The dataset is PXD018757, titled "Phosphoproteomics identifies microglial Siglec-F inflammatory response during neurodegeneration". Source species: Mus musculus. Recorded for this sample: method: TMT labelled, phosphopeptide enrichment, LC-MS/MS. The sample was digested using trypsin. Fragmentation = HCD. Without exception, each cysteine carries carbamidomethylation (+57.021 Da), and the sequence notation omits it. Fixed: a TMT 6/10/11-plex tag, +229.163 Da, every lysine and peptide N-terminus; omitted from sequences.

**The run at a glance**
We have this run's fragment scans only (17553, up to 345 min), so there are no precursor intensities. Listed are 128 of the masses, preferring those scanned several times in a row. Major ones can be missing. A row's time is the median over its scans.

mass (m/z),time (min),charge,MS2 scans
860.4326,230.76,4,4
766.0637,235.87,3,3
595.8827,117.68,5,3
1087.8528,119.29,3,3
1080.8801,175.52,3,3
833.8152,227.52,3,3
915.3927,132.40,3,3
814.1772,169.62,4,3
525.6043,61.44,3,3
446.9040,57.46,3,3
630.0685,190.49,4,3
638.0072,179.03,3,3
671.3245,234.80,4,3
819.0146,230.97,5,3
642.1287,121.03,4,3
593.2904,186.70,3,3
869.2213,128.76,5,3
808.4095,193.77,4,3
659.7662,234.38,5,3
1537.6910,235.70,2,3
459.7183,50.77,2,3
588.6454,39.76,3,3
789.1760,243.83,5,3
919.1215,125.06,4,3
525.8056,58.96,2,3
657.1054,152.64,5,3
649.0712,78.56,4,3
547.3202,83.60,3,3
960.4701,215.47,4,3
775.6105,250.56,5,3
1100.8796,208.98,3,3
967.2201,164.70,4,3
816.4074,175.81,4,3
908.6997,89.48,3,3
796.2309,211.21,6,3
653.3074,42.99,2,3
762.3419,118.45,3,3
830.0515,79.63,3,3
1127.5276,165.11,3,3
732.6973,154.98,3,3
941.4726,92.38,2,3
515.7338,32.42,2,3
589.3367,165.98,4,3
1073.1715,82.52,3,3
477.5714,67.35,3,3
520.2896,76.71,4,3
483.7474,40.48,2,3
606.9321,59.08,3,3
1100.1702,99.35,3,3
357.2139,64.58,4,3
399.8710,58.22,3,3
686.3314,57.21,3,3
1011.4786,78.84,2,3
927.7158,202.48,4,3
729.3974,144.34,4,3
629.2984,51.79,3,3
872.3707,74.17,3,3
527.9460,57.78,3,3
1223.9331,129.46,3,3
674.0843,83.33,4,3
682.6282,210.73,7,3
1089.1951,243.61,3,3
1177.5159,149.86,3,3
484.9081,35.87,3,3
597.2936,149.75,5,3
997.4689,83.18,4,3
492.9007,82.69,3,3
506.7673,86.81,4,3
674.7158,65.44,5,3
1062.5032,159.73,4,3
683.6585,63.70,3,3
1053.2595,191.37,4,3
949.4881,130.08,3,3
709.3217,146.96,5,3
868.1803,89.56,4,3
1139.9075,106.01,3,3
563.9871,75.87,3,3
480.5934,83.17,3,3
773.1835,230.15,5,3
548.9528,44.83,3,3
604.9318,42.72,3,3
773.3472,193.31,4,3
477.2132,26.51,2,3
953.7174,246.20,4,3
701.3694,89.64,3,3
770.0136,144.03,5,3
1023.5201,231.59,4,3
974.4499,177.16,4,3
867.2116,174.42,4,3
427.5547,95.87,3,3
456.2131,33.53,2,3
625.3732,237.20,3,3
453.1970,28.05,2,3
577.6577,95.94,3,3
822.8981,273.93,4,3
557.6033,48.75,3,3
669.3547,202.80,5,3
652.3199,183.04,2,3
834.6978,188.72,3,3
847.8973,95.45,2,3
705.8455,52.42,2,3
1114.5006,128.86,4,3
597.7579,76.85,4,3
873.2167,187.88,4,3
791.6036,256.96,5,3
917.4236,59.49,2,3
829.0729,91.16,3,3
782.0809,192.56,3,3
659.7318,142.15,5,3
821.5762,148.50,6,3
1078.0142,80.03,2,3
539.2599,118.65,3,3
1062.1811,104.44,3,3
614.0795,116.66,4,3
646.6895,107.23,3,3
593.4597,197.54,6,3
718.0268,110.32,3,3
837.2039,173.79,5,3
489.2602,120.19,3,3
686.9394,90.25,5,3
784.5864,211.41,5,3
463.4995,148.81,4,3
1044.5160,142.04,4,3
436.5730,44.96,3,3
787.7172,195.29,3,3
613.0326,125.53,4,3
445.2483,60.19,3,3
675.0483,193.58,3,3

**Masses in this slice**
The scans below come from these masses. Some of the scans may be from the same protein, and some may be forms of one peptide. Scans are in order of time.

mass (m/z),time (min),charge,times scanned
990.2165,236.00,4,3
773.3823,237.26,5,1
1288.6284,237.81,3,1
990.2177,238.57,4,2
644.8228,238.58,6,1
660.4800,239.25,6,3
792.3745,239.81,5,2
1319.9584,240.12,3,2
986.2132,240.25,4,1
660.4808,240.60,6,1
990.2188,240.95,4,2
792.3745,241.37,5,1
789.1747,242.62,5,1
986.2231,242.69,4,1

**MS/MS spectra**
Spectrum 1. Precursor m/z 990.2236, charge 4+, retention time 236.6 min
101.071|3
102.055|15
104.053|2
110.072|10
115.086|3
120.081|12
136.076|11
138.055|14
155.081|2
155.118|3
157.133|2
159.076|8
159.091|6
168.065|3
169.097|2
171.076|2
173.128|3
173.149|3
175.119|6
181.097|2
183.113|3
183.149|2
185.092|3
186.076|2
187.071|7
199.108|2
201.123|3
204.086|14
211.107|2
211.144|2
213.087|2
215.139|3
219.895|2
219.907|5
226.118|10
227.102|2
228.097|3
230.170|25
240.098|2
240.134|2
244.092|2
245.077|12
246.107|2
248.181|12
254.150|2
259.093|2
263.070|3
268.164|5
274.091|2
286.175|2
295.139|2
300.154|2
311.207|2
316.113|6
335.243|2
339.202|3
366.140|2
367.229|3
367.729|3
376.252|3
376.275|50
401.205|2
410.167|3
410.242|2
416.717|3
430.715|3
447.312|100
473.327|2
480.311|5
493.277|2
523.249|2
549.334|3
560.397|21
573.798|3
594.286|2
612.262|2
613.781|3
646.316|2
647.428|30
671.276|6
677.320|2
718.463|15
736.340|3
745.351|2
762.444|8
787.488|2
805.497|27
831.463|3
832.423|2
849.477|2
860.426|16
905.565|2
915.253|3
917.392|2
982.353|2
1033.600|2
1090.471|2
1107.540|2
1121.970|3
Peak labels: y1+ +K = 376.275; y2+ +A = 447.312; y3+ +L = 560.397; y4+ +S = 647.428; y5+ +A = 718.463; y6+ +S = 805.497; y8+ +EV = 1033.600; b1+ +H = 367.229; b2+ +L = 480.311; b5+ +S[+79.9663]NV = 860.426; b5++ = 430.715; b14++ = 917.392; y6-H2O+ = 787.488; b3-H3PO4+ = 549.334; b5-H3PO4+ = 762.444; b6-H3PO4+ = 849.477; b10-H2O++ = 671.276; b12-H3PO4++ = 745.351; b18-H3PO4++ = 1121.970; a5+ = 832.423; TG internal = 159.076; SI-CO internal = 173.128; SI-H2O internal = 183.113; AD internal = 187.071; SI internal = 201.123; TL internal = 215.139; PQ internal = 226.118; TGS-H2O internal = 228.097; DE internal = 245.077; TGS internal = 246.107; DM[+15.9949] internal = 263.070; LAT-H2O internal = 268.164; LAT internal = 286.175; LAD internal = 300.154; ADE internal = 316.113; PQL internal = 339.202; TLAD internal = 401.205; PQLA internal = 410.242; imm(Q) = 101.071; imm(E) = 102.055; imm(M) = 104.053; imm(H) = 110.072; tag ion = 230.170
Candidates:
* HLS[+79.9663]NVSS[+79.9663]TGSIDM[+15.9949]VDS[+79.9663]PQLATLADEVSASLAK | long shot
* HLS[+79.9663]NVSSTGS[+79.9663]IDM[+15.9949]VDS[+79.9663]PQLATLADEVSASLAK | long shot
* HLS[+79.9663]NVSS[+79.9663]TGS[+79.9663]IDM[+15.9949]VDSPQLATLADEVSASLAK | long shot
* HLS[+79.9663]NVSST[+79.9663]GSIDM[+15.9949]VDS[+79.9663]PQLATLADEVSASLAK | long shot
The site of the modification is ambiguous.
Protein: Microtubule-associated protein tau (Mapt, P10637), if the peptide is right

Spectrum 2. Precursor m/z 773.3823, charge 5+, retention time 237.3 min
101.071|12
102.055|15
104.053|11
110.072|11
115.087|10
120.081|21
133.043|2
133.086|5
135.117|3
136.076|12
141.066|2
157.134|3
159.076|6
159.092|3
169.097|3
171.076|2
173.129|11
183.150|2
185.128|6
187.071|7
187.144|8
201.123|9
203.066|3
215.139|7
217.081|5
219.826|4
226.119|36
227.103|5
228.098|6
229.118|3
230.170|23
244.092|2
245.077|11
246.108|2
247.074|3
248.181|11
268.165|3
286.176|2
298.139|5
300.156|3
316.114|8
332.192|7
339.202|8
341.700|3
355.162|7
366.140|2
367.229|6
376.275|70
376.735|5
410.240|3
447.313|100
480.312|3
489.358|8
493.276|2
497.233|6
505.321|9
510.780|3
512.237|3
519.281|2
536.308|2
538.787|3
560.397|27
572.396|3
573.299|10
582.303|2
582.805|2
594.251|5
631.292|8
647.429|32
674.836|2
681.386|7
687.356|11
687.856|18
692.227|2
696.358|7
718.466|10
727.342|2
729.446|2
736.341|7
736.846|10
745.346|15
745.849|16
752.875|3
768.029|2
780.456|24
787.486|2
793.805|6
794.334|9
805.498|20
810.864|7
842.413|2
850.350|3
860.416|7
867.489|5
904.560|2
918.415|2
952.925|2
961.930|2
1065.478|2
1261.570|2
Peak labels: y1+ +K = 376.275; y2+ +A = 447.313; y3+ +L = 560.397; y4+ +S = 647.429; y5+ +A = 718.466; y6+ +S = 805.498; y7+ +V = 904.560; b1+ +H = 367.229; b2+ +L = 480.312; b4+ +SN = 681.386; b5+ +V = 780.456; b6+ +S = 867.489; b12++ = 794.334; y6-H2O+ = 787.486; b4-H2O++ = 332.192; b8-H3PO4++ = 519.281; b10-H3PO4+ = 1261.570; b10-H3PO4++ = 631.292; b12-H3PO4++ = 745.346; b13-H3PO4++ = 810.864; TG-H2O internal = 141.066; LA-CO internal = 157.134; TG internal = 159.076; LS-CO internal = 173.129; LA internal = 185.128; AD internal = 187.071; TL-CO internal = 187.144; LS internal = 201.123; DS internal = 203.066; TL internal = 215.139; DE-CO internal = 217.081; PQ internal = 226.119; SAS-H2O internal = 228.098; ID internal = 229.118; DE internal = 245.077; SAS internal = 246.108; DM internal = 247.074; LAT-H2O internal = 268.165; LAT internal = 286.176; LAD internal = 300.156; ADE internal = 316.114; PQL internal = 339.202; PQLA internal = 410.240; imm(Q) = 101.071; imm(E) = 102.055; imm(M) = 104.053; imm(H) = 110.072; tag ion = 230.170; b12-H3PO4++ iso1 = 745.849
Candidates:
* HLSNVSS[+79.9663]TGS[+79.9663]IDMVDSPQLATLADEVSASLAK at M+1 | toss-up
* HLSNVSST[+79.9663]GS[+79.9663]IDMVDSPQLATLADEVSASLAK at M+1 | long shot
* HLSNVSS[+79.9663]T[+79.9663]GSIDMVDSPQLATLADEVSASLAK at M+1 | long shot
The site of the modification is ambiguous.
Protein: Microtubule-associated protein tau (Mapt, P10637)

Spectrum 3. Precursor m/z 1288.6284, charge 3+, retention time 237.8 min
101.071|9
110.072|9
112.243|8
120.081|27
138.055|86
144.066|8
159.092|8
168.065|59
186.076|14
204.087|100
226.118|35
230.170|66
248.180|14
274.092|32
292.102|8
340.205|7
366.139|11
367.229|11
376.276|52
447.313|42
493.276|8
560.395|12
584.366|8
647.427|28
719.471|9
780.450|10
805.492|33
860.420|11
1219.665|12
Peak labels: y1+ +K = 376.276; y2+ +A = 447.313; y3+ +L = 560.395; y4+ +S = 647.427; y6+ +SA = 805.492; y10+ = 1219.665; b1+ +H = 367.229; b5+ = 860.420; imm(Q) = 101.071; imm(H) = 110.072; tag ion = 230.170
Candidates:
* HLS[+79.9663]NVSSTGSIDMVDS[+79.9663]PQLATLADEVSASLAK at M+2 | long shot
* HLSNVSS[+79.9663]TGSIDMVDS[+79.9663]PQLATLADEVSASLAK at M+2 | long shot
* HLSNVS[+79.9663]STGSIDMVDS[+79.9663]PQLATLADEVSASLAK at M+2 | long shot
* HLSNVSSTGS[+79.9663]IDMVDS[+79.9663]PQLATLADEVSASLAK at M+2 | long shot
The site of the modification is ambiguous.
Protein: Microtubule-associated protein tau (Mapt, P10637), if the peptide is right

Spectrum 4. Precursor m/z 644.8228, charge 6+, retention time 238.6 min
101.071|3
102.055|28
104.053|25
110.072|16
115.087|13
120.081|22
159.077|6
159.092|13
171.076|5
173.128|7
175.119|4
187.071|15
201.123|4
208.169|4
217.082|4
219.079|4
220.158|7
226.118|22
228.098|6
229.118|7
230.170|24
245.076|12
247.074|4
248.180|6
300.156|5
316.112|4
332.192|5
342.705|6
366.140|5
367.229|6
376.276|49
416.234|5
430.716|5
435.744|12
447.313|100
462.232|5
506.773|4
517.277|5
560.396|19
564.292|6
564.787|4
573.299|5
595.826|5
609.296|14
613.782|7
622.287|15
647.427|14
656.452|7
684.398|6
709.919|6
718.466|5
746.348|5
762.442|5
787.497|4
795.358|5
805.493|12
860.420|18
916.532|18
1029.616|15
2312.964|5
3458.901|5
Peak labels: y1+ +K = 376.276; y2+ +A = 447.313; y3+ +L = 560.396; y4+ +S = 647.427; y5+ +A = 718.466; y6+ +S = 805.493; b1+ +H = 367.229; b5+ = 860.420; b5++ = 430.716; b4-H3PO4++ = 332.192; b5-H3PO4+ = 762.442; TG internal = 159.077; SI-CO internal = 173.128; AD internal = 187.071; SI internal = 201.123; DE-CO internal = 217.082; DM-CO internal = 219.079; PQ internal = 226.118; ID internal = 229.118; DE internal = 245.076; DM internal = 247.074; LAD internal = 300.156; ADE internal = 316.112; imm(Q) = 101.071; imm(E) = 102.055; imm(M) = 104.053; imm(H) = 110.072; tag ion = 230.170
Candidates:
* HLS[+79.9663]NVSSTGSIDMVDS[+79.9663]PQLATLADEVSASLAK at M+2 | toss-up
* HLS[+79.9663]NVSS[+79.9663]TGSIDMVDSPQLATLADEVSASLAK at M+2 | long shot
* HLS[+79.9663]NVSSTGS[+79.9663]IDMVDSPQLATLADEVSASLAK at M+2 | long shot
* HLS[+79.9663]NVS[+79.9663]STGSIDMVDSPQLATLADEVSASLAK at M+2 | long shot
The site of the modification is ambiguous.
Protein: Microtubule-associated protein tau (Mapt, P10637), if the peptide is right

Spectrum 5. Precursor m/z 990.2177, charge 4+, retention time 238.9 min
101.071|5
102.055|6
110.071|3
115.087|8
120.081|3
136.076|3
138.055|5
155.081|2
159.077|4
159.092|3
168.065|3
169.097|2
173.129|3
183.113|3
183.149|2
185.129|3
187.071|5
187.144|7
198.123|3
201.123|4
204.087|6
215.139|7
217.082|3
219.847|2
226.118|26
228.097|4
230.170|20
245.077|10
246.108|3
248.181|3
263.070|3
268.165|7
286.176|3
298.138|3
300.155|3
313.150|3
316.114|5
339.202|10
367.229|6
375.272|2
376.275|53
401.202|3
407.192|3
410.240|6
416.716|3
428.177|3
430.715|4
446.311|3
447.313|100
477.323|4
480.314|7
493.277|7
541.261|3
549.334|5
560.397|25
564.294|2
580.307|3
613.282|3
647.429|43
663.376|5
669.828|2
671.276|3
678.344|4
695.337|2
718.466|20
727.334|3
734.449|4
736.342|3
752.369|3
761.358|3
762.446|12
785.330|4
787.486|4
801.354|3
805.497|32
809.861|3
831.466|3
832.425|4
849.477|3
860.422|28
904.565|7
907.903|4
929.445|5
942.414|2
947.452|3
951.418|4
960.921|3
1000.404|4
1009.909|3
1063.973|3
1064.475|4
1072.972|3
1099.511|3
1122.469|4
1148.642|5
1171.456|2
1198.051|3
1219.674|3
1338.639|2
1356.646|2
Peak labels: y1+ +K = 376.275; y2+ +A = 447.313; y3+ +L = 560.397; y4+ +S = 647.429; y5+ +A = 718.466; y6+ +S = 805.497; y7+ +V = 904.565; y9+ +DE = 1148.642; y10+ +A = 1219.674; b1+ +H = 367.229; b2+ +L = 480.314; b4+ +S[+79.9663]N = 761.358; b5+ +V = 860.422; b5++ = 430.715; b6+ +S = 947.452; y6-H2O+ = 787.486; b3-H3PO4+ = 549.334; b4-H3PO4+ = 663.376; b5-H3PO4+ = 762.446; b6-H3PO4+ = 849.477; b6-H2O+ = 929.445; b10-H3PO4++ = 671.276; b12-H3PO4++ = 785.330; a5+ = 832.425; TG internal = 159.077; SL-CO internal = 173.129; SL-H2O internal = 183.113; LA internal = 185.129; AD internal = 187.071; TL-CO internal = 187.144; PQ-CO internal = 198.123; SL internal = 201.123; TL internal = 215.139; DE-CO internal = 217.082; PQ internal = 226.118; SAS-H2O internal = 228.097; DE internal = 245.077; SAS internal = 246.108; DM[+15.9949] internal = 263.070; LAT-H2O internal = 268.165; LAT internal = 286.176; LAD internal = 300.155; SPQ internal = 313.150; ADE internal = 316.114; PQL internal = 339.202; TLAD internal = 401.202; PQLA internal = 410.240; DSPQ internal = 428.177; imm(Q) = 101.071; imm(E) = 102.055; imm(H) = 110.071; tag ion = 230.170
Candidates:
* HLS[+79.9663]NVSS[+79.9663]TGS[+79.9663]IDM[+15.9949]VDSPQLATLADEVSASLAK | toss-up
* HLS[+79.9663]NVSS[+79.9663]T[+79.9663]GSIDM[+15.9949]VDSPQLATLADEVSASLAK | long shot
* HLS[+79.9663]NVSST[+79.9663]GS[+79.9663]IDM[+15.9949]VDSPQLATLADEVSASLAK | long shot
The site of the modification is ambiguous.
Protein: Microtubule-associated protein tau (Mapt, P10637)

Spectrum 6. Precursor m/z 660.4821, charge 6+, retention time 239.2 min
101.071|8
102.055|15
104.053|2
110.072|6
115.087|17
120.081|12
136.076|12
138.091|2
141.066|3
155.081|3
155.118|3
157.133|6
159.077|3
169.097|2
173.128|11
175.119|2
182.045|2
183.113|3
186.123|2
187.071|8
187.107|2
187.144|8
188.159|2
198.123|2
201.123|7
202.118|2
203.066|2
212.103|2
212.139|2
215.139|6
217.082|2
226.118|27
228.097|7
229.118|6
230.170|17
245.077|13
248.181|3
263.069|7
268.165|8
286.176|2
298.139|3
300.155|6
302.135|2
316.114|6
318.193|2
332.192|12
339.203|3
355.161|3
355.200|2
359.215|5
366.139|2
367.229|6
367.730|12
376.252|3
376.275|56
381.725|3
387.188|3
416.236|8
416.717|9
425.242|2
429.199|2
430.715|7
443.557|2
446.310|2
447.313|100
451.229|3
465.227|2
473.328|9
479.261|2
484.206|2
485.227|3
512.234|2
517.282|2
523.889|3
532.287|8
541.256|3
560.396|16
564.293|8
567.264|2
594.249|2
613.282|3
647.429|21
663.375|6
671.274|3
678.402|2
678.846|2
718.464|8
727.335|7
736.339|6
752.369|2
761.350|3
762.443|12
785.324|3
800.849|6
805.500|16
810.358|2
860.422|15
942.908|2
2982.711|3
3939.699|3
Peak labels: y1+ +K = 376.275; y2+ +A = 447.313; y3+ +L = 560.396; y4+ +S = 647.429; y5+ +A = 718.464; y6+ +S = 805.500; b1+ +H = 367.229; b4+ +LS[+79.9663]N = 761.350; b5+ +V = 860.422; b5++ = 430.715; b4-H3PO4+ = 663.375; b4-H3PO4++ = 332.192; b5-H3PO4+ = 762.443; b5-H3PO4++ = 381.725; b6-H3PO4++ = 425.242; b6-H2O++ = 465.227; b10-H3PO4++ = 671.274; b12-H3PO4++ = 785.324; TG-H2O internal = 141.066; TG internal = 159.077; VS-H2O internal = 169.097; SL-CO internal = 173.128; SL-H2O internal = 183.113; AD internal = 187.071; VS internal = 187.107; TL-CO internal = 187.144; PQ-CO internal = 198.123; SL internal = 201.123; DS internal = 203.066; TL internal = 215.139; DE-CO internal = 217.082; PQ internal = 226.118; ID internal = 229.118; DE internal = 245.077; DM[+15.9949] internal = 263.069; LAT-H2O internal = 268.165; LAT internal = 286.176; LAD internal = 300.155; VDS internal = 302.135; ADE internal = 316.114; PQL internal = 339.203; EVSA internal = 387.188; LADE internal = 429.199; imm(Q) = 101.071; imm(E) = 102.055; imm(M) = 104.053; imm(H) = 110.072; tag ion = 230.170
Candidates:
* HLS[+79.9663]NVSS[+79.9663]TGS[+79.9663]IDM[+15.9949]VDSPQLATLADEVSASLAK | long shot
* HLS[+79.9663]NVS[+79.9663]STGS[+79.9663]IDM[+15.9949]VDSPQLATLADEVSASLAK | long shot
* HLS[+79.9663]NVS[+79.9663]S[+79.9663]TGSIDM[+15.9949]VDSPQLATLADEVSASLAK | long shot
* HLS[+79.9663]NVSS[+79.9663]T[+79.9663]GSIDM[+15.9949]VDSPQLATLADEVSASLAK | long shot
The site of the modification is ambiguous.
Protein: Microtubule-associated protein tau (Mapt, P10637), if the peptide is right

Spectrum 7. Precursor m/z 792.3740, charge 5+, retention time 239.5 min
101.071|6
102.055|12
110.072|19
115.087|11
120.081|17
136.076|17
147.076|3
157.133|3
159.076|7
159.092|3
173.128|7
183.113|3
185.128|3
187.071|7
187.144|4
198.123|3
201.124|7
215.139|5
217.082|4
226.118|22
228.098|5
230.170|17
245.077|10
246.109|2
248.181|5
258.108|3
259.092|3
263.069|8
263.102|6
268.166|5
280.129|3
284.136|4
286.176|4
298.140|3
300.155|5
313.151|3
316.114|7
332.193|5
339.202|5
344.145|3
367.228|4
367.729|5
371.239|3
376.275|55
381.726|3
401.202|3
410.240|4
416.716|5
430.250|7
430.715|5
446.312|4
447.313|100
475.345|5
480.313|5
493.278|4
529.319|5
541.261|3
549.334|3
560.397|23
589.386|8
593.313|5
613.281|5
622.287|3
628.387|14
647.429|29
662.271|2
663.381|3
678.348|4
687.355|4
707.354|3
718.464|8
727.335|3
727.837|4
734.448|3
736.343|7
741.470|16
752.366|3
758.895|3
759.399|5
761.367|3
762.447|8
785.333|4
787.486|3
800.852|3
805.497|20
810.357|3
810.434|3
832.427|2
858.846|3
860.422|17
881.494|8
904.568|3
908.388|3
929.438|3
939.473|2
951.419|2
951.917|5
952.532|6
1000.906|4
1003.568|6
Peak labels: y1+ +K = 376.275; y2+ +A = 447.313; y3+ +L = 560.397; y4+ +S = 647.429; y5+ +A = 718.464; y6+ +S = 805.497; y7+ +V = 904.568; b1+ +H = 367.228; b2+ +L = 480.313; b5+ +S[+79.9663]NV = 860.422; b5++ = 430.715; y6-H2O+ = 787.486; b3-H3PO4+ = 549.334; b4-H3PO4+ = 663.381; b4-H3PO4++ = 332.193; b5-H3PO4+ = 762.447; b5-H3PO4++ = 381.726; b6-H2O+ = 929.438; b12-H3PO4++ = 785.333; b13-H3PO4++ = 858.846; b14-H3PO4++ = 908.388; a5+ = 832.427; LA-CO internal = 157.133; TG internal = 159.076; SL-CO internal = 173.128; SL-H2O internal = 183.113; LA internal = 185.128; AD internal = 187.071; TL-CO internal = 187.144; PQ-CO internal = 198.123; SL internal = 201.124; TL internal = 215.139; DE-CO internal = 217.082; PQ internal = 226.118; SAS-H2O internal = 228.098; DE internal = 245.077; SAS internal = 246.109; DM[+15.9949] internal = 263.069; LAT-H2O internal = 268.166; LAT internal = 286.176; LAD internal = 300.155; SPQ internal = 313.151; ADE internal = 316.114; PQL internal = 339.202; DEV internal = 344.145; TLAD internal = 401.202; PQLA internal = 410.240; imm(Q) = 101.071; imm(E) = 102.055; imm(H) = 110.072; tag ion = 230.170
Candidates:
* HLS[+79.9663]NVSS[+79.9663]TGS[+79.9663]IDM[+15.9949]VDSPQLATLADEVSASLAK | long shot
* HLS[+79.9663]NVS[+79.9663]STGS[+79.9663]IDM[+15.9949]VDSPQLATLADEVSASLAK | long shot
* HLS[+79.9663]NVS[+79.9663]S[+79.9663]TGSIDM[+15.9949]VDSPQLATLADEVSASLAK | long shot
* HLS[+79.9663]NVS[+79.9663]ST[+79.9663]GSIDM[+15.9949]VDSPQLATLADEVSASLAK | long shot
The site of the modification is ambiguous.
Protein: Microtubule-associated protein tau (Mapt, P10637), if the peptide is right

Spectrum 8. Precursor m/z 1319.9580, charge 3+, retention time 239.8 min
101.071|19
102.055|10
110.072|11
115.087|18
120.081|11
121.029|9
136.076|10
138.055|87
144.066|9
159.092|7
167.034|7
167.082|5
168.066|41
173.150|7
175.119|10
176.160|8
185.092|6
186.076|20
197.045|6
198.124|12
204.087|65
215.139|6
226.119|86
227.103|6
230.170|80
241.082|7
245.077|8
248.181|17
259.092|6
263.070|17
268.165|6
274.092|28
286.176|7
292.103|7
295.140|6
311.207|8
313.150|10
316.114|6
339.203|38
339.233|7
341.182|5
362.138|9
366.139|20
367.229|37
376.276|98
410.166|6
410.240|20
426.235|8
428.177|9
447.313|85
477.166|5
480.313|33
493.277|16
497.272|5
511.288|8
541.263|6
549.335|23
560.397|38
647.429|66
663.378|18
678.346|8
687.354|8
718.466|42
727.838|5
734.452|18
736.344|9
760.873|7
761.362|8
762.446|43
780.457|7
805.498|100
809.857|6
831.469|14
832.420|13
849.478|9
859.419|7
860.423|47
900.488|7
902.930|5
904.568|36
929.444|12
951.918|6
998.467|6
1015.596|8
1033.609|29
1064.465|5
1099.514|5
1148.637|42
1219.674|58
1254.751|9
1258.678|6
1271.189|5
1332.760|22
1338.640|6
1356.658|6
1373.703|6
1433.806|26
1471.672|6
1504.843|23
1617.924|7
Peak labels: y1+ +K = 376.276; y2+ +A = 447.313; y3+ +L = 560.397; y4+ +S = 647.429; y5+ +A = 718.466; y6+ +S = 805.498; y7+ +V = 904.568; y8+ +E = 1033.609; y9+ +D = 1148.637; y10+ +A = 1219.674; y11+ +L = 1332.760; y12+ +T = 1433.806; y13+ +A = 1504.843; y14+ +L = 1617.924; b1+ +H = 367.229; b2+ +L = 480.313; b4+ +S[+79.9663]N = 761.362; b5+ +V = 860.423; y8-H2O+ = 1015.596; y25-H3PO4++ = 1373.703; b3-H3PO4+ = 549.335; b4-H3PO4+ = 663.378; b5-H3PO4+ = 762.446; b6-H3PO4+ = 849.478; b6-H2O+ = 929.444; a1+ = 339.233; PQ-CO internal = 198.124; TL internal = 215.139; PQ internal = 226.119; DE internal = 245.077; DM[+15.9949] internal = 263.070; LAT-H2O internal = 268.165; LAT internal = 286.176; ADE internal = 316.114; PQL internal = 339.203; DM[+15.9949]V internal = 362.138; PQLA internal = 410.240; DM[+15.9949]VD internal = 477.166; PQLAT internal = 511.288; imm(Q) = 101.071; imm(E) = 102.055; imm(H) = 110.072; tag ion = 230.170
Candidates:
* HLS[+79.9663]NVSS[+79.9663]TGSIDM[+15.9949]VDS[+79.9663]PQLATLADEVSASLAK | long shot
* HLS[+79.9663]NVSSTGS[+79.9663]IDM[+15.9949]VDS[+79.9663]PQLATLADEVSASLAK | long shot
* HLS[+79.9663]NVSST[+79.9663]GSIDM[+15.9949]VDS[+79.9663]PQLATLADEVSASLAK | long shot
* HLS[+79.9663]NVSS[+79.9663]TGS[+79.9663]IDM[+15.9949]VDSPQLATLADEVSASLAK | long shot
The site of the modification is ambiguous.
Protein: Microtubule-associated protein tau (Mapt, P10637), if the peptide is right

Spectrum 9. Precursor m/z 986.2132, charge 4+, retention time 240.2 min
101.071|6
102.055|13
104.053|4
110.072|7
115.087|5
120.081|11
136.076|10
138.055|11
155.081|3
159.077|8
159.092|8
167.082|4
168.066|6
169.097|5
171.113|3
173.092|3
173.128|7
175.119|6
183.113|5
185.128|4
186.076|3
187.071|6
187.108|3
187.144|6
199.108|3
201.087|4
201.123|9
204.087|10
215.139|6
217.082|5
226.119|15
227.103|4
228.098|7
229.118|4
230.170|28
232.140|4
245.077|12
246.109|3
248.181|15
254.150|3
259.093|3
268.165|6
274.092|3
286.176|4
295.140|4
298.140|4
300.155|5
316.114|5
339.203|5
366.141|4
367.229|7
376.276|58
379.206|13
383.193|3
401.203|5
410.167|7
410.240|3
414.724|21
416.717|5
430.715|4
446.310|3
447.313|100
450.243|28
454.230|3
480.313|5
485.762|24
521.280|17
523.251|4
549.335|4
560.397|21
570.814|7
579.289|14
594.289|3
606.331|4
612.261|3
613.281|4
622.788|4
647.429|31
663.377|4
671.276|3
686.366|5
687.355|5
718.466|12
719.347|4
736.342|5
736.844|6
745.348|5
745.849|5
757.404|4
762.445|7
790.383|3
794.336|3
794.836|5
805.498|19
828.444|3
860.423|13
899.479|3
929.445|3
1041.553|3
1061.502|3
Peak labels: y1+ +K = 376.276; y2+ +A = 447.313; y3+ +L = 560.397; y4+ +S = 647.429; y5+ +A = 718.466; y6+ +S = 805.498; b1+ +H = 367.229; b2+ +L = 480.313; b5+ +S[+79.9663]NV = 860.423; b5++ = 430.715; b12++ = 794.336; b3-H3PO4+ = 549.335; b4-H3PO4+ = 663.377; b5-H3PO4+ = 762.445; b6-H3PO4+ = 929.445; b10-H2O++ = 671.276; b12-H3PO4++ = 745.348; STG-H2O internal = 228.098; STG internal = 246.109; LAT-H2O internal = 268.165; LAT internal = 286.176; LAD internal = 300.155; ADE internal = 316.114; PQL internal = 339.203; TLAD internal = 401.203; PQLA internal = 410.240; imm(Q) = 101.071; imm(E) = 102.055; imm(M) = 104.053; imm(H) = 110.072; tag ion = 230.170; b12-H3PO4++ iso1 = 745.849; b12++ iso1 = 794.836
Candidates:
* HLS[+79.9663]NVS[+79.9663]STGSIDMVDS[+79.9663]PQLATLADEVSASLAK | long shot
* HLS[+79.9663]NVSS[+79.9663]TGSIDMVDS[+79.9663]PQLATLADEVSASLAK | long shot
* HLS[+79.9663]NVSSTGS[+79.9663]IDMVDS[+79.9663]PQLATLADEVSASLAK | long shot
* HLS[+79.9663]NVSST[+79.9663]GSIDMVDS[+79.9663]PQLATLADEVSASLAK | long shot
The site of the modification is ambiguous.
Protein: Microtubule-associated protein tau (Mapt, P10637), if the peptide is right

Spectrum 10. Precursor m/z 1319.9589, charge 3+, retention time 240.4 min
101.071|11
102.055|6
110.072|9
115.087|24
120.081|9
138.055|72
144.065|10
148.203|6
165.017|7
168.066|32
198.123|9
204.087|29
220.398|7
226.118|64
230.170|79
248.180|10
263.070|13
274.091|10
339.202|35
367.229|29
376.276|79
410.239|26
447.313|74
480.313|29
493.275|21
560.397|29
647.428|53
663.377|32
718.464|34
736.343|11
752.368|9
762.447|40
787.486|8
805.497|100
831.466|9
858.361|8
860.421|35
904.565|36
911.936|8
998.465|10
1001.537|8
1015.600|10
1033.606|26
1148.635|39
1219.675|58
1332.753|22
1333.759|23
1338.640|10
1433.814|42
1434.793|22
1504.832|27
Peak labels: y1+ +K = 376.276; y2+ +A = 447.313; y3+ +L = 560.397; y4+ +S = 647.428; y5+ +A = 718.464; y6+ +S = 805.497; y7+ +V = 904.565; y8+ +E = 1033.606; y9+ +D = 1148.635; y10+ +A = 1219.675; y11+ +L = 1332.753; y12+ +T = 1433.814; y13+ +A = 1504.832; b1+ +H = 367.229; b2+ +L = 480.313; b5+ +S[+79.9663]NV = 860.421; y6-H2O+ = 787.486; y8-H2O+ = 1015.600; b4-H3PO4+ = 663.377; b5-H3PO4+ = 762.447; PQ-CO internal = 198.123; PQ internal = 226.118; DM[+15.9949] internal = 263.070; PQL internal = 339.202; PQLA internal = 410.239; imm(Q) = 101.071; imm(E) = 102.055; imm(H) = 110.072; tag ion = 230.170; y11+ iso1 = 1333.759
Candidates:
* HLS[+79.9663]NVSSTGS[+79.9663]IDM[+15.9949]VDS[+79.9663]PQLATLADEVSASLAK | long shot
* HLS[+79.9663]NVSS[+79.9663]TGSIDM[+15.9949]VDS[+79.9663]PQLATLADEVSASLAK | long shot
* HLS[+79.9663]NVSST[+79.9663]GSIDM[+15.9949]VDS[+79.9663]PQLATLADEVSASLAK | long shot
* HLS[+79.9663]NVS[+79.9663]STGSIDM[+15.9949]VDS[+79.9663]PQLATLADEVSASLAK | long shot
The site of the modification is ambiguous.
Protein: Microtubule-associated protein tau (Mapt, P10637)

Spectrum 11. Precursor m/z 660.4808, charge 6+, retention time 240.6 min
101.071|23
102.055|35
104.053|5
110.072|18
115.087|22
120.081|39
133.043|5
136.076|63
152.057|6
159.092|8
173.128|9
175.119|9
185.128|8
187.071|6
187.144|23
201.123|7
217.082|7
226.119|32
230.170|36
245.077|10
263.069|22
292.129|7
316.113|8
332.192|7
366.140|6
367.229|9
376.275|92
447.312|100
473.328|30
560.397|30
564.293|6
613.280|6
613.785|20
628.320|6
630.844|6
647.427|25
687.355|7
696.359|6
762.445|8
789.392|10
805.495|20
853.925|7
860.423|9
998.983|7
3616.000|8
Peak labels: y1+ +K = 376.275; y2+ +A = 447.312; y3+ +L = 560.397; y4+ +S = 647.427; y6+ +SA = 805.495; b1+ +H = 367.229; b5+ = 860.423; b4-H3PO4++ = 332.192; b5-H3PO4+ = 762.445; ADE internal = 316.113; imm(Q) = 101.071; imm(E) = 102.055; imm(M) = 104.053; imm(H) = 110.072; tag ion = 230.170
Candidates:
* HLS[+79.9663]NVSS[+79.9663]TGSIDM[+15.9949]VDS[+79.9663]PQLATLADEVSASLAK | long shot
* HLS[+79.9663]NVS[+79.9663]STGSIDM[+15.9949]VDS[+79.9663]PQLATLADEVSASLAK | long shot
* HLS[+79.9663]NVSSTGS[+79.9663]IDM[+15.9949]VDS[+79.9663]PQLATLADEVSASLAK | long shot
* HLS[+79.9663]NVSSTGSIDM[+15.9949]VDS[+79.9663]PQLAT[+79.9663]LADEVSASLAK | long shot
The site of the modification is ambiguous.
Protein: Microtubule-associated protein tau (Mapt, P10637), if the peptide is right

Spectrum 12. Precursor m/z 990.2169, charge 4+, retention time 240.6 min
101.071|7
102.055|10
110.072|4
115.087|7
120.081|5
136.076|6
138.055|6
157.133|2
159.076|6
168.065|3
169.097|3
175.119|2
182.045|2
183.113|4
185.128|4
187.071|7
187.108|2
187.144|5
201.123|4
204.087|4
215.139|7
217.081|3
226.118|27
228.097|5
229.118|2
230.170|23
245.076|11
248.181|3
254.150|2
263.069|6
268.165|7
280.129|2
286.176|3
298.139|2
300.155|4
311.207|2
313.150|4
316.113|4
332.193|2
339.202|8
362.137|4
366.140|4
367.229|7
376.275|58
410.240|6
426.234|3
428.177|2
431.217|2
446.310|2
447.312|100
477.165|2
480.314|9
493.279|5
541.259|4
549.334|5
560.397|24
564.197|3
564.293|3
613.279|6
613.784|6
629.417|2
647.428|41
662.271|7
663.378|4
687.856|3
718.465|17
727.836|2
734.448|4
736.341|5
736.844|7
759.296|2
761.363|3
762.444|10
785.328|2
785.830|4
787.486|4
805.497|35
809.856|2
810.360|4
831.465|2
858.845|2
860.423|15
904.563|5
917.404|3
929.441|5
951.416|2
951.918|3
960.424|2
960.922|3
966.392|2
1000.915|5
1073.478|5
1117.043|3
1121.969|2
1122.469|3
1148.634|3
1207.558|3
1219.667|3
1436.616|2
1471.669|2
Peak labels: y1+ +K = 376.275; y2+ +A = 447.312; y3+ +L = 560.397; y4+ +S = 647.428; y5+ +A = 718.465; y6+ +S = 805.497; y7+ +V = 904.563; y9+ +DE = 1148.634; y10+ +A = 1219.667; b1+ +H = 367.229; b2+ +L = 480.314; b5+ +S[+79.9663]NV = 860.423; y4-H2O+ = 629.417; y6-H2O+ = 787.486; b3-H3PO4+ = 549.334; b4-H3PO4+ = 663.378; b4-H3PO4++ = 332.193; b5-H3PO4+ = 762.444; b6-H3PO4+ = 929.441; b12-H3PO4++ = 785.328; b13-H3PO4++ = 858.845; b18-H3PO4++ = 1121.969; LA-CO internal = 157.133; TG internal = 159.076; VS-H2O internal = 169.097; SI-H2O internal = 183.113; LA internal = 185.128; AD internal = 187.071; VS internal = 187.108; TL-CO internal = 187.144; SI internal = 201.123; TL internal = 215.139; DE-CO internal = 217.081; PQ internal = 226.118; ID internal = 229.118; DE internal = 245.076; DM[+15.9949] internal = 263.069; LAT-H2O internal = 268.165; LAT internal = 286.176; LAD internal = 300.155; SPQ internal = 313.150; ADE internal = 316.113; PQL internal = 339.202; DM[+15.9949]V internal = 362.137; PQLA internal = 410.240; SPQL internal = 426.234; DSPQ internal = 428.177; DM[+15.9949]VD internal = 477.165; imm(Q) = 101.071; imm(E) = 102.055; imm(H) = 110.072; tag ion = 230.170; b18-H3PO4++ iso1 = 1122.469
Candidates:
* HLS[+79.9663]NVS[+79.9663]S[+79.9663]TGSIDM[+15.9949]VDSPQLATLADEVSASLAK | long shot
* HLS[+79.9663]NVS[+79.9663]STGS[+79.9663]IDM[+15.9949]VDSPQLATLADEVSASLAK | long shot
* HLS[+79.9663]NVS[+79.9663]ST[+79.9663]GSIDM[+15.9949]VDSPQLATLADEVSASLAK | long shot
* HLS[+79.9663]NVSS[+79.9663]TGS[+79.9663]IDM[+15.9949]VDSPQLATLADEVSASLAK | long shot
The site of the modification is ambiguous.
Protein: Microtubule-associated protein tau (Mapt, P10637), if the peptide is right

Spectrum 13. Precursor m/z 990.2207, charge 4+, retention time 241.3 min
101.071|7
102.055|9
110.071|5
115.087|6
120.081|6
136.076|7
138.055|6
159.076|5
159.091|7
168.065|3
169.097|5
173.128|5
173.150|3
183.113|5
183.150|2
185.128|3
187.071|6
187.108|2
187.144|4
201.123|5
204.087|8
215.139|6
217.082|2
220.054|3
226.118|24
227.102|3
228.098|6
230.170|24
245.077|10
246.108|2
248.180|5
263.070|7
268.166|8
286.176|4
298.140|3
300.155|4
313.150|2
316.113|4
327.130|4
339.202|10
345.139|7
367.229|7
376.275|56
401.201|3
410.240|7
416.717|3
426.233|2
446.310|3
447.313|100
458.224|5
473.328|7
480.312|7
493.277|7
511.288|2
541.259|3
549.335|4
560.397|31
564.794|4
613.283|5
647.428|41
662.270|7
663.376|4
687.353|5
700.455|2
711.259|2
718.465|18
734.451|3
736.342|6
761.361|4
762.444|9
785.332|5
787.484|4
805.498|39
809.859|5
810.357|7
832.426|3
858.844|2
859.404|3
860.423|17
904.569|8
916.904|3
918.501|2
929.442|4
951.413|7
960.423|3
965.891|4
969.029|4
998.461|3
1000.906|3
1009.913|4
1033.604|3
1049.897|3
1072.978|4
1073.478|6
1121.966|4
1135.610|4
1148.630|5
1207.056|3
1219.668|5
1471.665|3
Peak labels: y1+ +K = 376.275; y2+ +A = 447.313; y3+ +L = 560.397; y4+ +S = 647.428; y5+ +A = 718.465; y6+ +S = 805.498; y7+ +V = 904.569; y8+ +E = 1033.604; y9+ +D = 1148.630; y10+ +A = 1219.668; b1+ +H = 367.229; b2+ +L = 480.312; b4+ +S[+79.9663]N = 761.361; b5+ +V = 860.423; y5-H2O+ = 700.455; y6-H2O+ = 787.484; b3-H3PO4+ = 549.335; b4-H3PO4+ = 663.376; b5-H3PO4+ = 762.444; b6-H3PO4+ = 929.442; b10-H2O++ = 711.259; b12-H3PO4++ = 785.332; b13-H3PO4++ = 858.844; b15-H3PO4++ = 965.891; b18-H3PO4++ = 1121.966; a5+ = 832.426; TG internal = 159.076; VS-H2O internal = 169.097; SI-CO internal = 173.128; SI-H2O internal = 183.113; LA internal = 185.128; AD internal = 187.071; VS internal = 187.108; TL-CO internal = 187.144; SI internal = 201.123; TL internal = 215.139; DE-CO internal = 217.082; PQ internal = 226.118; TGS-H2O internal = 228.098; DE internal = 245.077; TGS internal = 246.108; DM[+15.9949] internal = 263.070; LAT-H2O internal = 268.166; LAT internal = 286.176; LAD internal = 300.155; SPQ internal = 313.150; ADE internal = 316.113; PQL internal = 339.202; TLAD internal = 401.201; PQLA internal = 410.240; SPQL internal = 426.233; PQLAT internal = 511.288; imm(Q) = 101.071; imm(E) = 102.055; imm(H) = 110.071; tag ion = 230.170
Candidates:
* HLS[+79.9663]NVS[+79.9663]S[+79.9663]TGSIDM[+15.9949]VDSPQLATLADEVSASLAK | long shot
* HLS[+79.9663]NVS[+79.9663]STGS[+79.9663]IDM[+15.9949]VDSPQLATLADEVSASLAK | long shot
* HLS[+79.9663]NVSS[+79.9663]TGS[+79.9663]IDM[+15.9949]VDSPQLATLADEVSASLAK | long shot
* HLS[+79.9663]NVS[+79.9663]ST[+79.9663]GSIDM[+15.9949]VDSPQLATLADEVSASLAK | long shot
The site of the modification is ambiguous.
Protein: Microtubule-associated protein tau (Mapt, P10637)

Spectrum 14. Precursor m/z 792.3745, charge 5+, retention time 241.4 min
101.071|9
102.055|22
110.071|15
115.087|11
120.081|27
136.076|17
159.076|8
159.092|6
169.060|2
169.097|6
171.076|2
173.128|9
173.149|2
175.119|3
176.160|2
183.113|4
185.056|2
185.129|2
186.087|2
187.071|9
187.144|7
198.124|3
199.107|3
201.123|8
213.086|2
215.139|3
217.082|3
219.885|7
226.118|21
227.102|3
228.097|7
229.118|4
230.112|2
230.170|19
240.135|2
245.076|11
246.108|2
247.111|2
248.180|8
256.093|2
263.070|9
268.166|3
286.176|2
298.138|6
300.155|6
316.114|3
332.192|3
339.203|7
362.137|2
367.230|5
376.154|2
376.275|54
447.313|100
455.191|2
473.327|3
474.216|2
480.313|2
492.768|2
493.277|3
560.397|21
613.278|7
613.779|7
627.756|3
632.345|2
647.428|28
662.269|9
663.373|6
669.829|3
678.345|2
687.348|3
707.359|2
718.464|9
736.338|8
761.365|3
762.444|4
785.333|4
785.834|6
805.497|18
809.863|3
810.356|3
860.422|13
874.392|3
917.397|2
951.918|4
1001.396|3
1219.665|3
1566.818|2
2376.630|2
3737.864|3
Peak labels: y1+ +K = 376.275; y2+ +A = 447.313; y3+ +L = 560.397; y4+ +S = 647.428; y5+ +A = 718.464; y6+ +S = 805.497; y10+ = 1219.665; b1+ +H = 367.230; b2+ +L = 480.313; b5+ +S[+79.9663]NV = 860.422; b4-H3PO4+ = 663.373; b4-H3PO4++ = 332.192; b5-H3PO4+ = 762.444; b9-H3PO4++ = 627.756; b12-H3PO4++ = 785.333; TG internal = 159.076; SI-CO internal = 173.128; SI-H2O internal = 183.113; LA internal = 185.129; AD internal = 187.071; TL-CO internal = 187.144; PQ-CO internal = 198.124; SI internal = 201.123; TL internal = 215.139; DE-CO internal = 217.082; PQ internal = 226.118; TGS-H2O internal = 228.097; ID internal = 229.118; DE internal = 245.076; TGS internal = 246.108; M[+15.9949]V internal = 247.111; DM[+15.9949] internal = 263.070; LAT-H2O internal = 268.166; LAT internal = 286.176; LAD internal = 300.155; ADE internal = 316.114; PQL internal = 339.203; DM[+15.9949]V internal = 362.137; IDM[+15.9949] internal = 376.154; imm(Q) = 101.071; imm(E) = 102.055; imm(H) = 110.071; tag ion = 230.170; b12-H3PO4++ iso1 = 785.834
Candidates:
* HLS[+79.9663]NVS[+79.9663]S[+79.9663]TGSIDM[+15.9949]VDSPQLATLADEVSASLAK | long shot
* HLS[+79.9663]NVS[+79.9663]ST[+79.9663]GSIDM[+15.9949]VDSPQLATLADEVSASLAK | long shot
* HLS[+79.9663]NVSS[+79.9663]T[+79.9663]GSIDM[+15.9949]VDSPQLATLADEVSASLAK | long shot
* HLS[+79.9663]NVSS[+79.9663]TGS[+79.9663]IDM[+15.9949]VDSPQLATLADEVSASLAK | long shot
The site of the modification is ambiguous.
Protein: Microtubule-associated protein tau (Mapt, P10637), if the peptide is right

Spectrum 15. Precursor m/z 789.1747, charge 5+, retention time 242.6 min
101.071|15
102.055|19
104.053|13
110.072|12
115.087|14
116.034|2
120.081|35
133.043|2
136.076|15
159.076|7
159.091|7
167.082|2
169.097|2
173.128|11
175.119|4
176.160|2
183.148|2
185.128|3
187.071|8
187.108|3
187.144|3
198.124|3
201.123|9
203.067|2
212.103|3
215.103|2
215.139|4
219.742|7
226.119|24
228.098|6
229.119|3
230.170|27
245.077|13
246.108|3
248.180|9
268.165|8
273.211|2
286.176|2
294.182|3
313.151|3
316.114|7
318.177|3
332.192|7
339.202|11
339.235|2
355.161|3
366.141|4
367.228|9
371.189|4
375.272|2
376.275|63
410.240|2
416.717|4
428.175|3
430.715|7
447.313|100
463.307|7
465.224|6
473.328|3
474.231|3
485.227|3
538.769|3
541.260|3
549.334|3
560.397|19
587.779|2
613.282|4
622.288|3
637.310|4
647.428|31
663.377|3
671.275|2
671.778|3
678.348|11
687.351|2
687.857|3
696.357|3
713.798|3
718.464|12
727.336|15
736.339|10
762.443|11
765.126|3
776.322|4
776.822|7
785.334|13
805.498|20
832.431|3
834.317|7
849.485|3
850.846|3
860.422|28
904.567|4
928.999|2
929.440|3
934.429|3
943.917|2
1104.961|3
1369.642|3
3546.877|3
Peak labels: y1+ +K = 376.275; y2+ +A = 447.313; y3+ +L = 560.397; y4+ +S = 647.428; y5+ +A = 718.464; y6+ +S = 805.498; y7+ +V = 904.567; b1+ +H = 367.228; b5+ = 860.422; b5++ = 430.715; b6++ +S = 474.231; b12++ = 834.317; b3-H3PO4+ = 549.334; b4-H3PO4+ = 663.377; b4-H3PO4++ = 332.192; b5-H3PO4+ = 762.443; b6-H3PO4+ = 849.485; b6-H2O+ = 929.440; b6-H2O++ = 465.224; b9-H3PO4++ = 587.779; b10-H3PO4++ = 671.275; b12-H3PO4++ = 785.334; b13-H3PO4++ = 850.846; a1+ = 339.235; a5+ = 832.431; TG internal = 159.076; VS-H2O internal = 169.097; SL-CO internal = 173.128; LA internal = 185.128; AD internal = 187.071; VS internal = 187.108; TL-CO internal = 187.144; PQ-CO internal = 198.124; SL internal = 201.123; DS internal = 203.067; VD internal = 215.103; TL internal = 215.139; PQ internal = 226.119; SAS-H2O internal = 228.098; ID internal = 229.119; DE internal = 245.077; SAS internal = 246.108; LAT-H2O internal = 268.165; LAT internal = 286.176; SPQ internal = 313.151; ADE internal = 316.114; PQL internal = 339.202; PQLA internal = 410.240; DSPQ internal = 428.175; imm(Q) = 101.071; imm(E) = 102.055; imm(M) = 104.053; imm(H) = 110.072; tag ion = 230.170; b10-H3PO4++ iso1 = 671.778
Candidates:
* HLS[+79.9663]NVSS[+79.9663]TGS[+79.9663]IDMVDSPQLATLADEVSASLAK | toss-up
* HLS[+79.9663]NVS[+79.9663]STGS[+79.9663]IDMVDSPQLATLADEVSASLAK | long shot
* HLS[+79.9663]NVSST[+79.9663]GS[+79.9663]IDMVDSPQLATLADEVSASLAK | long shot
* HLS[+79.9663]NVS[+79.9663]S[+79.9663]TGSIDMVDSPQLATLADEVSASLAK | long shot
The site of the modification is ambiguous.
Protein: Microtubule-associated protein tau (Mapt, P10637)

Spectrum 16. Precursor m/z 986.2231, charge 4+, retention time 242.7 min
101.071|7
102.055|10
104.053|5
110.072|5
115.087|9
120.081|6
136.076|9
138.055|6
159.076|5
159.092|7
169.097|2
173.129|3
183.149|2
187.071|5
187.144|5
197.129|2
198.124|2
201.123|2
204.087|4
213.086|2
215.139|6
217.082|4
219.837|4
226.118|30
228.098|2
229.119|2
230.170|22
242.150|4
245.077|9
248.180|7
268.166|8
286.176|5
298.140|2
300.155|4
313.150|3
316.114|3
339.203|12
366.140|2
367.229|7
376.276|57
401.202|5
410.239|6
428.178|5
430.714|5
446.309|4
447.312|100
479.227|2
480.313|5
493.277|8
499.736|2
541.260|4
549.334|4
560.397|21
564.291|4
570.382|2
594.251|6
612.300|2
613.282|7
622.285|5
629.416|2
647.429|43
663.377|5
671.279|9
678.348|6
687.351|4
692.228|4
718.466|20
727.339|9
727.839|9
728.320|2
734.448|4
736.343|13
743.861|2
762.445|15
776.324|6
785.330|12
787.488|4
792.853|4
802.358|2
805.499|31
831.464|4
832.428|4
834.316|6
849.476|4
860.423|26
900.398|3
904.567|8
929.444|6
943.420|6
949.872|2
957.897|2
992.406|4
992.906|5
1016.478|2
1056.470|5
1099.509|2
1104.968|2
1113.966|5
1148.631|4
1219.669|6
Peak labels: y1+ +K = 376.276; y2+ +A = 447.312; y3+ +L = 560.397; y4+ +S = 647.429; y5+ +A = 718.466; y6+ +S = 805.499; y7+ +V = 904.567; y9+ +DE = 1148.631; y10+ +A = 1219.669; b1+ +H = 367.229; b2+ +L = 480.313; b5+ +S[+79.9663]NV = 860.423; b5++ = 430.714; b12++ = 834.316; y4-H2O+ = 629.416; y6-H2O+ = 787.488; b3-H3PO4+ = 549.334; b4-H3PO4+ = 663.377; b5-H3PO4+ = 762.445; b6-H3PO4+ = 849.476; b6-H2O+ = 929.444; b7-H3PO4+ = 1016.478; b10-H3PO4++ = 671.279; b12-H3PO4++ = 785.330; b15-H3PO4++ = 957.897; b18-H3PO4++ = 1113.966; a5+ = 832.428; TG internal = 159.076; SL-CO internal = 173.129; AD internal = 187.071; TL-CO internal = 187.144; TL-H2O internal = 197.129; PQ-CO internal = 198.124; SL internal = 201.123; TL internal = 215.139; DE-CO internal = 217.082; PQ internal = 226.118; ID internal = 229.119; QL internal = 242.150; DE internal = 245.077; LAT-H2O internal = 268.166; LAT internal = 286.176; LAD internal = 300.155; SPQ internal = 313.150; ADE internal = 316.114; PQL internal = 339.203; TLAD internal = 401.202; PQLA internal = 410.239; DSPQ internal = 428.178; imm(Q) = 101.071; imm(E) = 102.055; imm(M) = 104.053; imm(H) = 110.072; tag ion = 230.170
Candidates:
* HLS[+79.9663]NVSS[+79.9663]TGS[+79.9663]IDMVDSPQLATLADEVSASLAK | long shot
* HLS[+79.9663]NVSS[+79.9663]T[+79.9663]GSIDMVDSPQLATLADEVSASLAK | long shot
* HLS[+79.9663]NVS[+79.9663]STGS[+79.9663]IDMVDSPQLATLADEVSASLAK | long shot
* HLS[+79.9663]NVSST[+79.9663]GS[+79.9663]IDMVDSPQLATLADEVSASLAK | long shot
The site of the modification is ambiguous.
Protein: Microtubule-associated protein tau (Mapt, P10637)

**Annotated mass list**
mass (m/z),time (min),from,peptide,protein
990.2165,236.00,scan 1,HLS[+79.9663]NVSS[+79.9663]TGSIDM[+15.9949]VDS[+79.9663]PQLATLADEVSASLAK (only a guess),"Mapt, if the peptide is right"
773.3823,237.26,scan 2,HLSNVSS[+79.9663]TGS[+79.9663]IDMVDSPQLATLADEVSASLAK at M+1 (site uncertain),Mapt
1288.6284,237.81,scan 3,HLS[+79.9663]NVSSTGSIDMVDS[+79.9663]PQLATLADEVSASLAK at M+2 (only a guess),"Mapt, if the peptide is right"
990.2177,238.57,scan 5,HLS[+79.9663]NVSS[+79.9663]TGS[+79.9663]IDM[+15.9949]VDSPQLATLADEVSASLAK (site uncertain),Mapt
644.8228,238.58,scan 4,HLS[+79.9663]NVSSTGSIDMVDS[+79.9663]PQLATLADEVSASLAK at M+2 (only a guess),"Mapt, if the peptide is right"
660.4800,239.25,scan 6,HLS[+79.9663]NVSS[+79.9663]TGS[+79.9663]IDM[+15.9949]VDSPQLATLADEVSASLAK (only a guess),"Mapt, if the peptide is right"
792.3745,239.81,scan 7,HLS[+79.9663]NVSS[+79.9663]TGS[+79.9663]IDM[+15.9949]VDSPQLATLADEVSASLAK (only a guess),"Mapt, if the peptide is right"
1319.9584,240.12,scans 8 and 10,HLS[+79.9663]NVSS[+79.9663]TGSIDM[+15.9949]VDS[+79.9663]PQLATLADEVSASLAK (only a guess),"Mapt, if the peptide is right"
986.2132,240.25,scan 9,HLS[+79.9663]NVS[+79.9663]STGSIDMVDS[+79.9663]PQLATLADEVSASLAK (only a guess),"Mapt, if the peptide is right"
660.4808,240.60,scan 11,HLS[+79.9663]NVSS[+79.9663]TGSIDM[+15.9949]VDS[+79.9663]PQLATLADEVSASLAK (only a guess),"Mapt, if the peptide is right"
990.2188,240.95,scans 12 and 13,HLS[+79.9663]NVS[+79.9663]S[+79.9663]TGSIDM[+15.9949]VDSPQLATLADEVSASLAK (only a guess),"Mapt, if the peptide is right"
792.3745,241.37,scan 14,HLS[+79.9663]NVS[+79.9663]S[+79.9663]TGSIDM[+15.9949]VDSPQLATLADEVSASLAK (only a guess),"Mapt, if the peptide is right"
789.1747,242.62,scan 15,HLS[+79.9663]NVSS[+79.9663]TGS[+79.9663]IDMVDSPQLATLADEVSASLAK (site uncertain),Mapt
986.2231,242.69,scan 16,HLS[+79.9663]NVSS[+79.9663]TGS[+79.9663]IDMVDSPQLATLADEVSASLAK (site uncertain),Mapt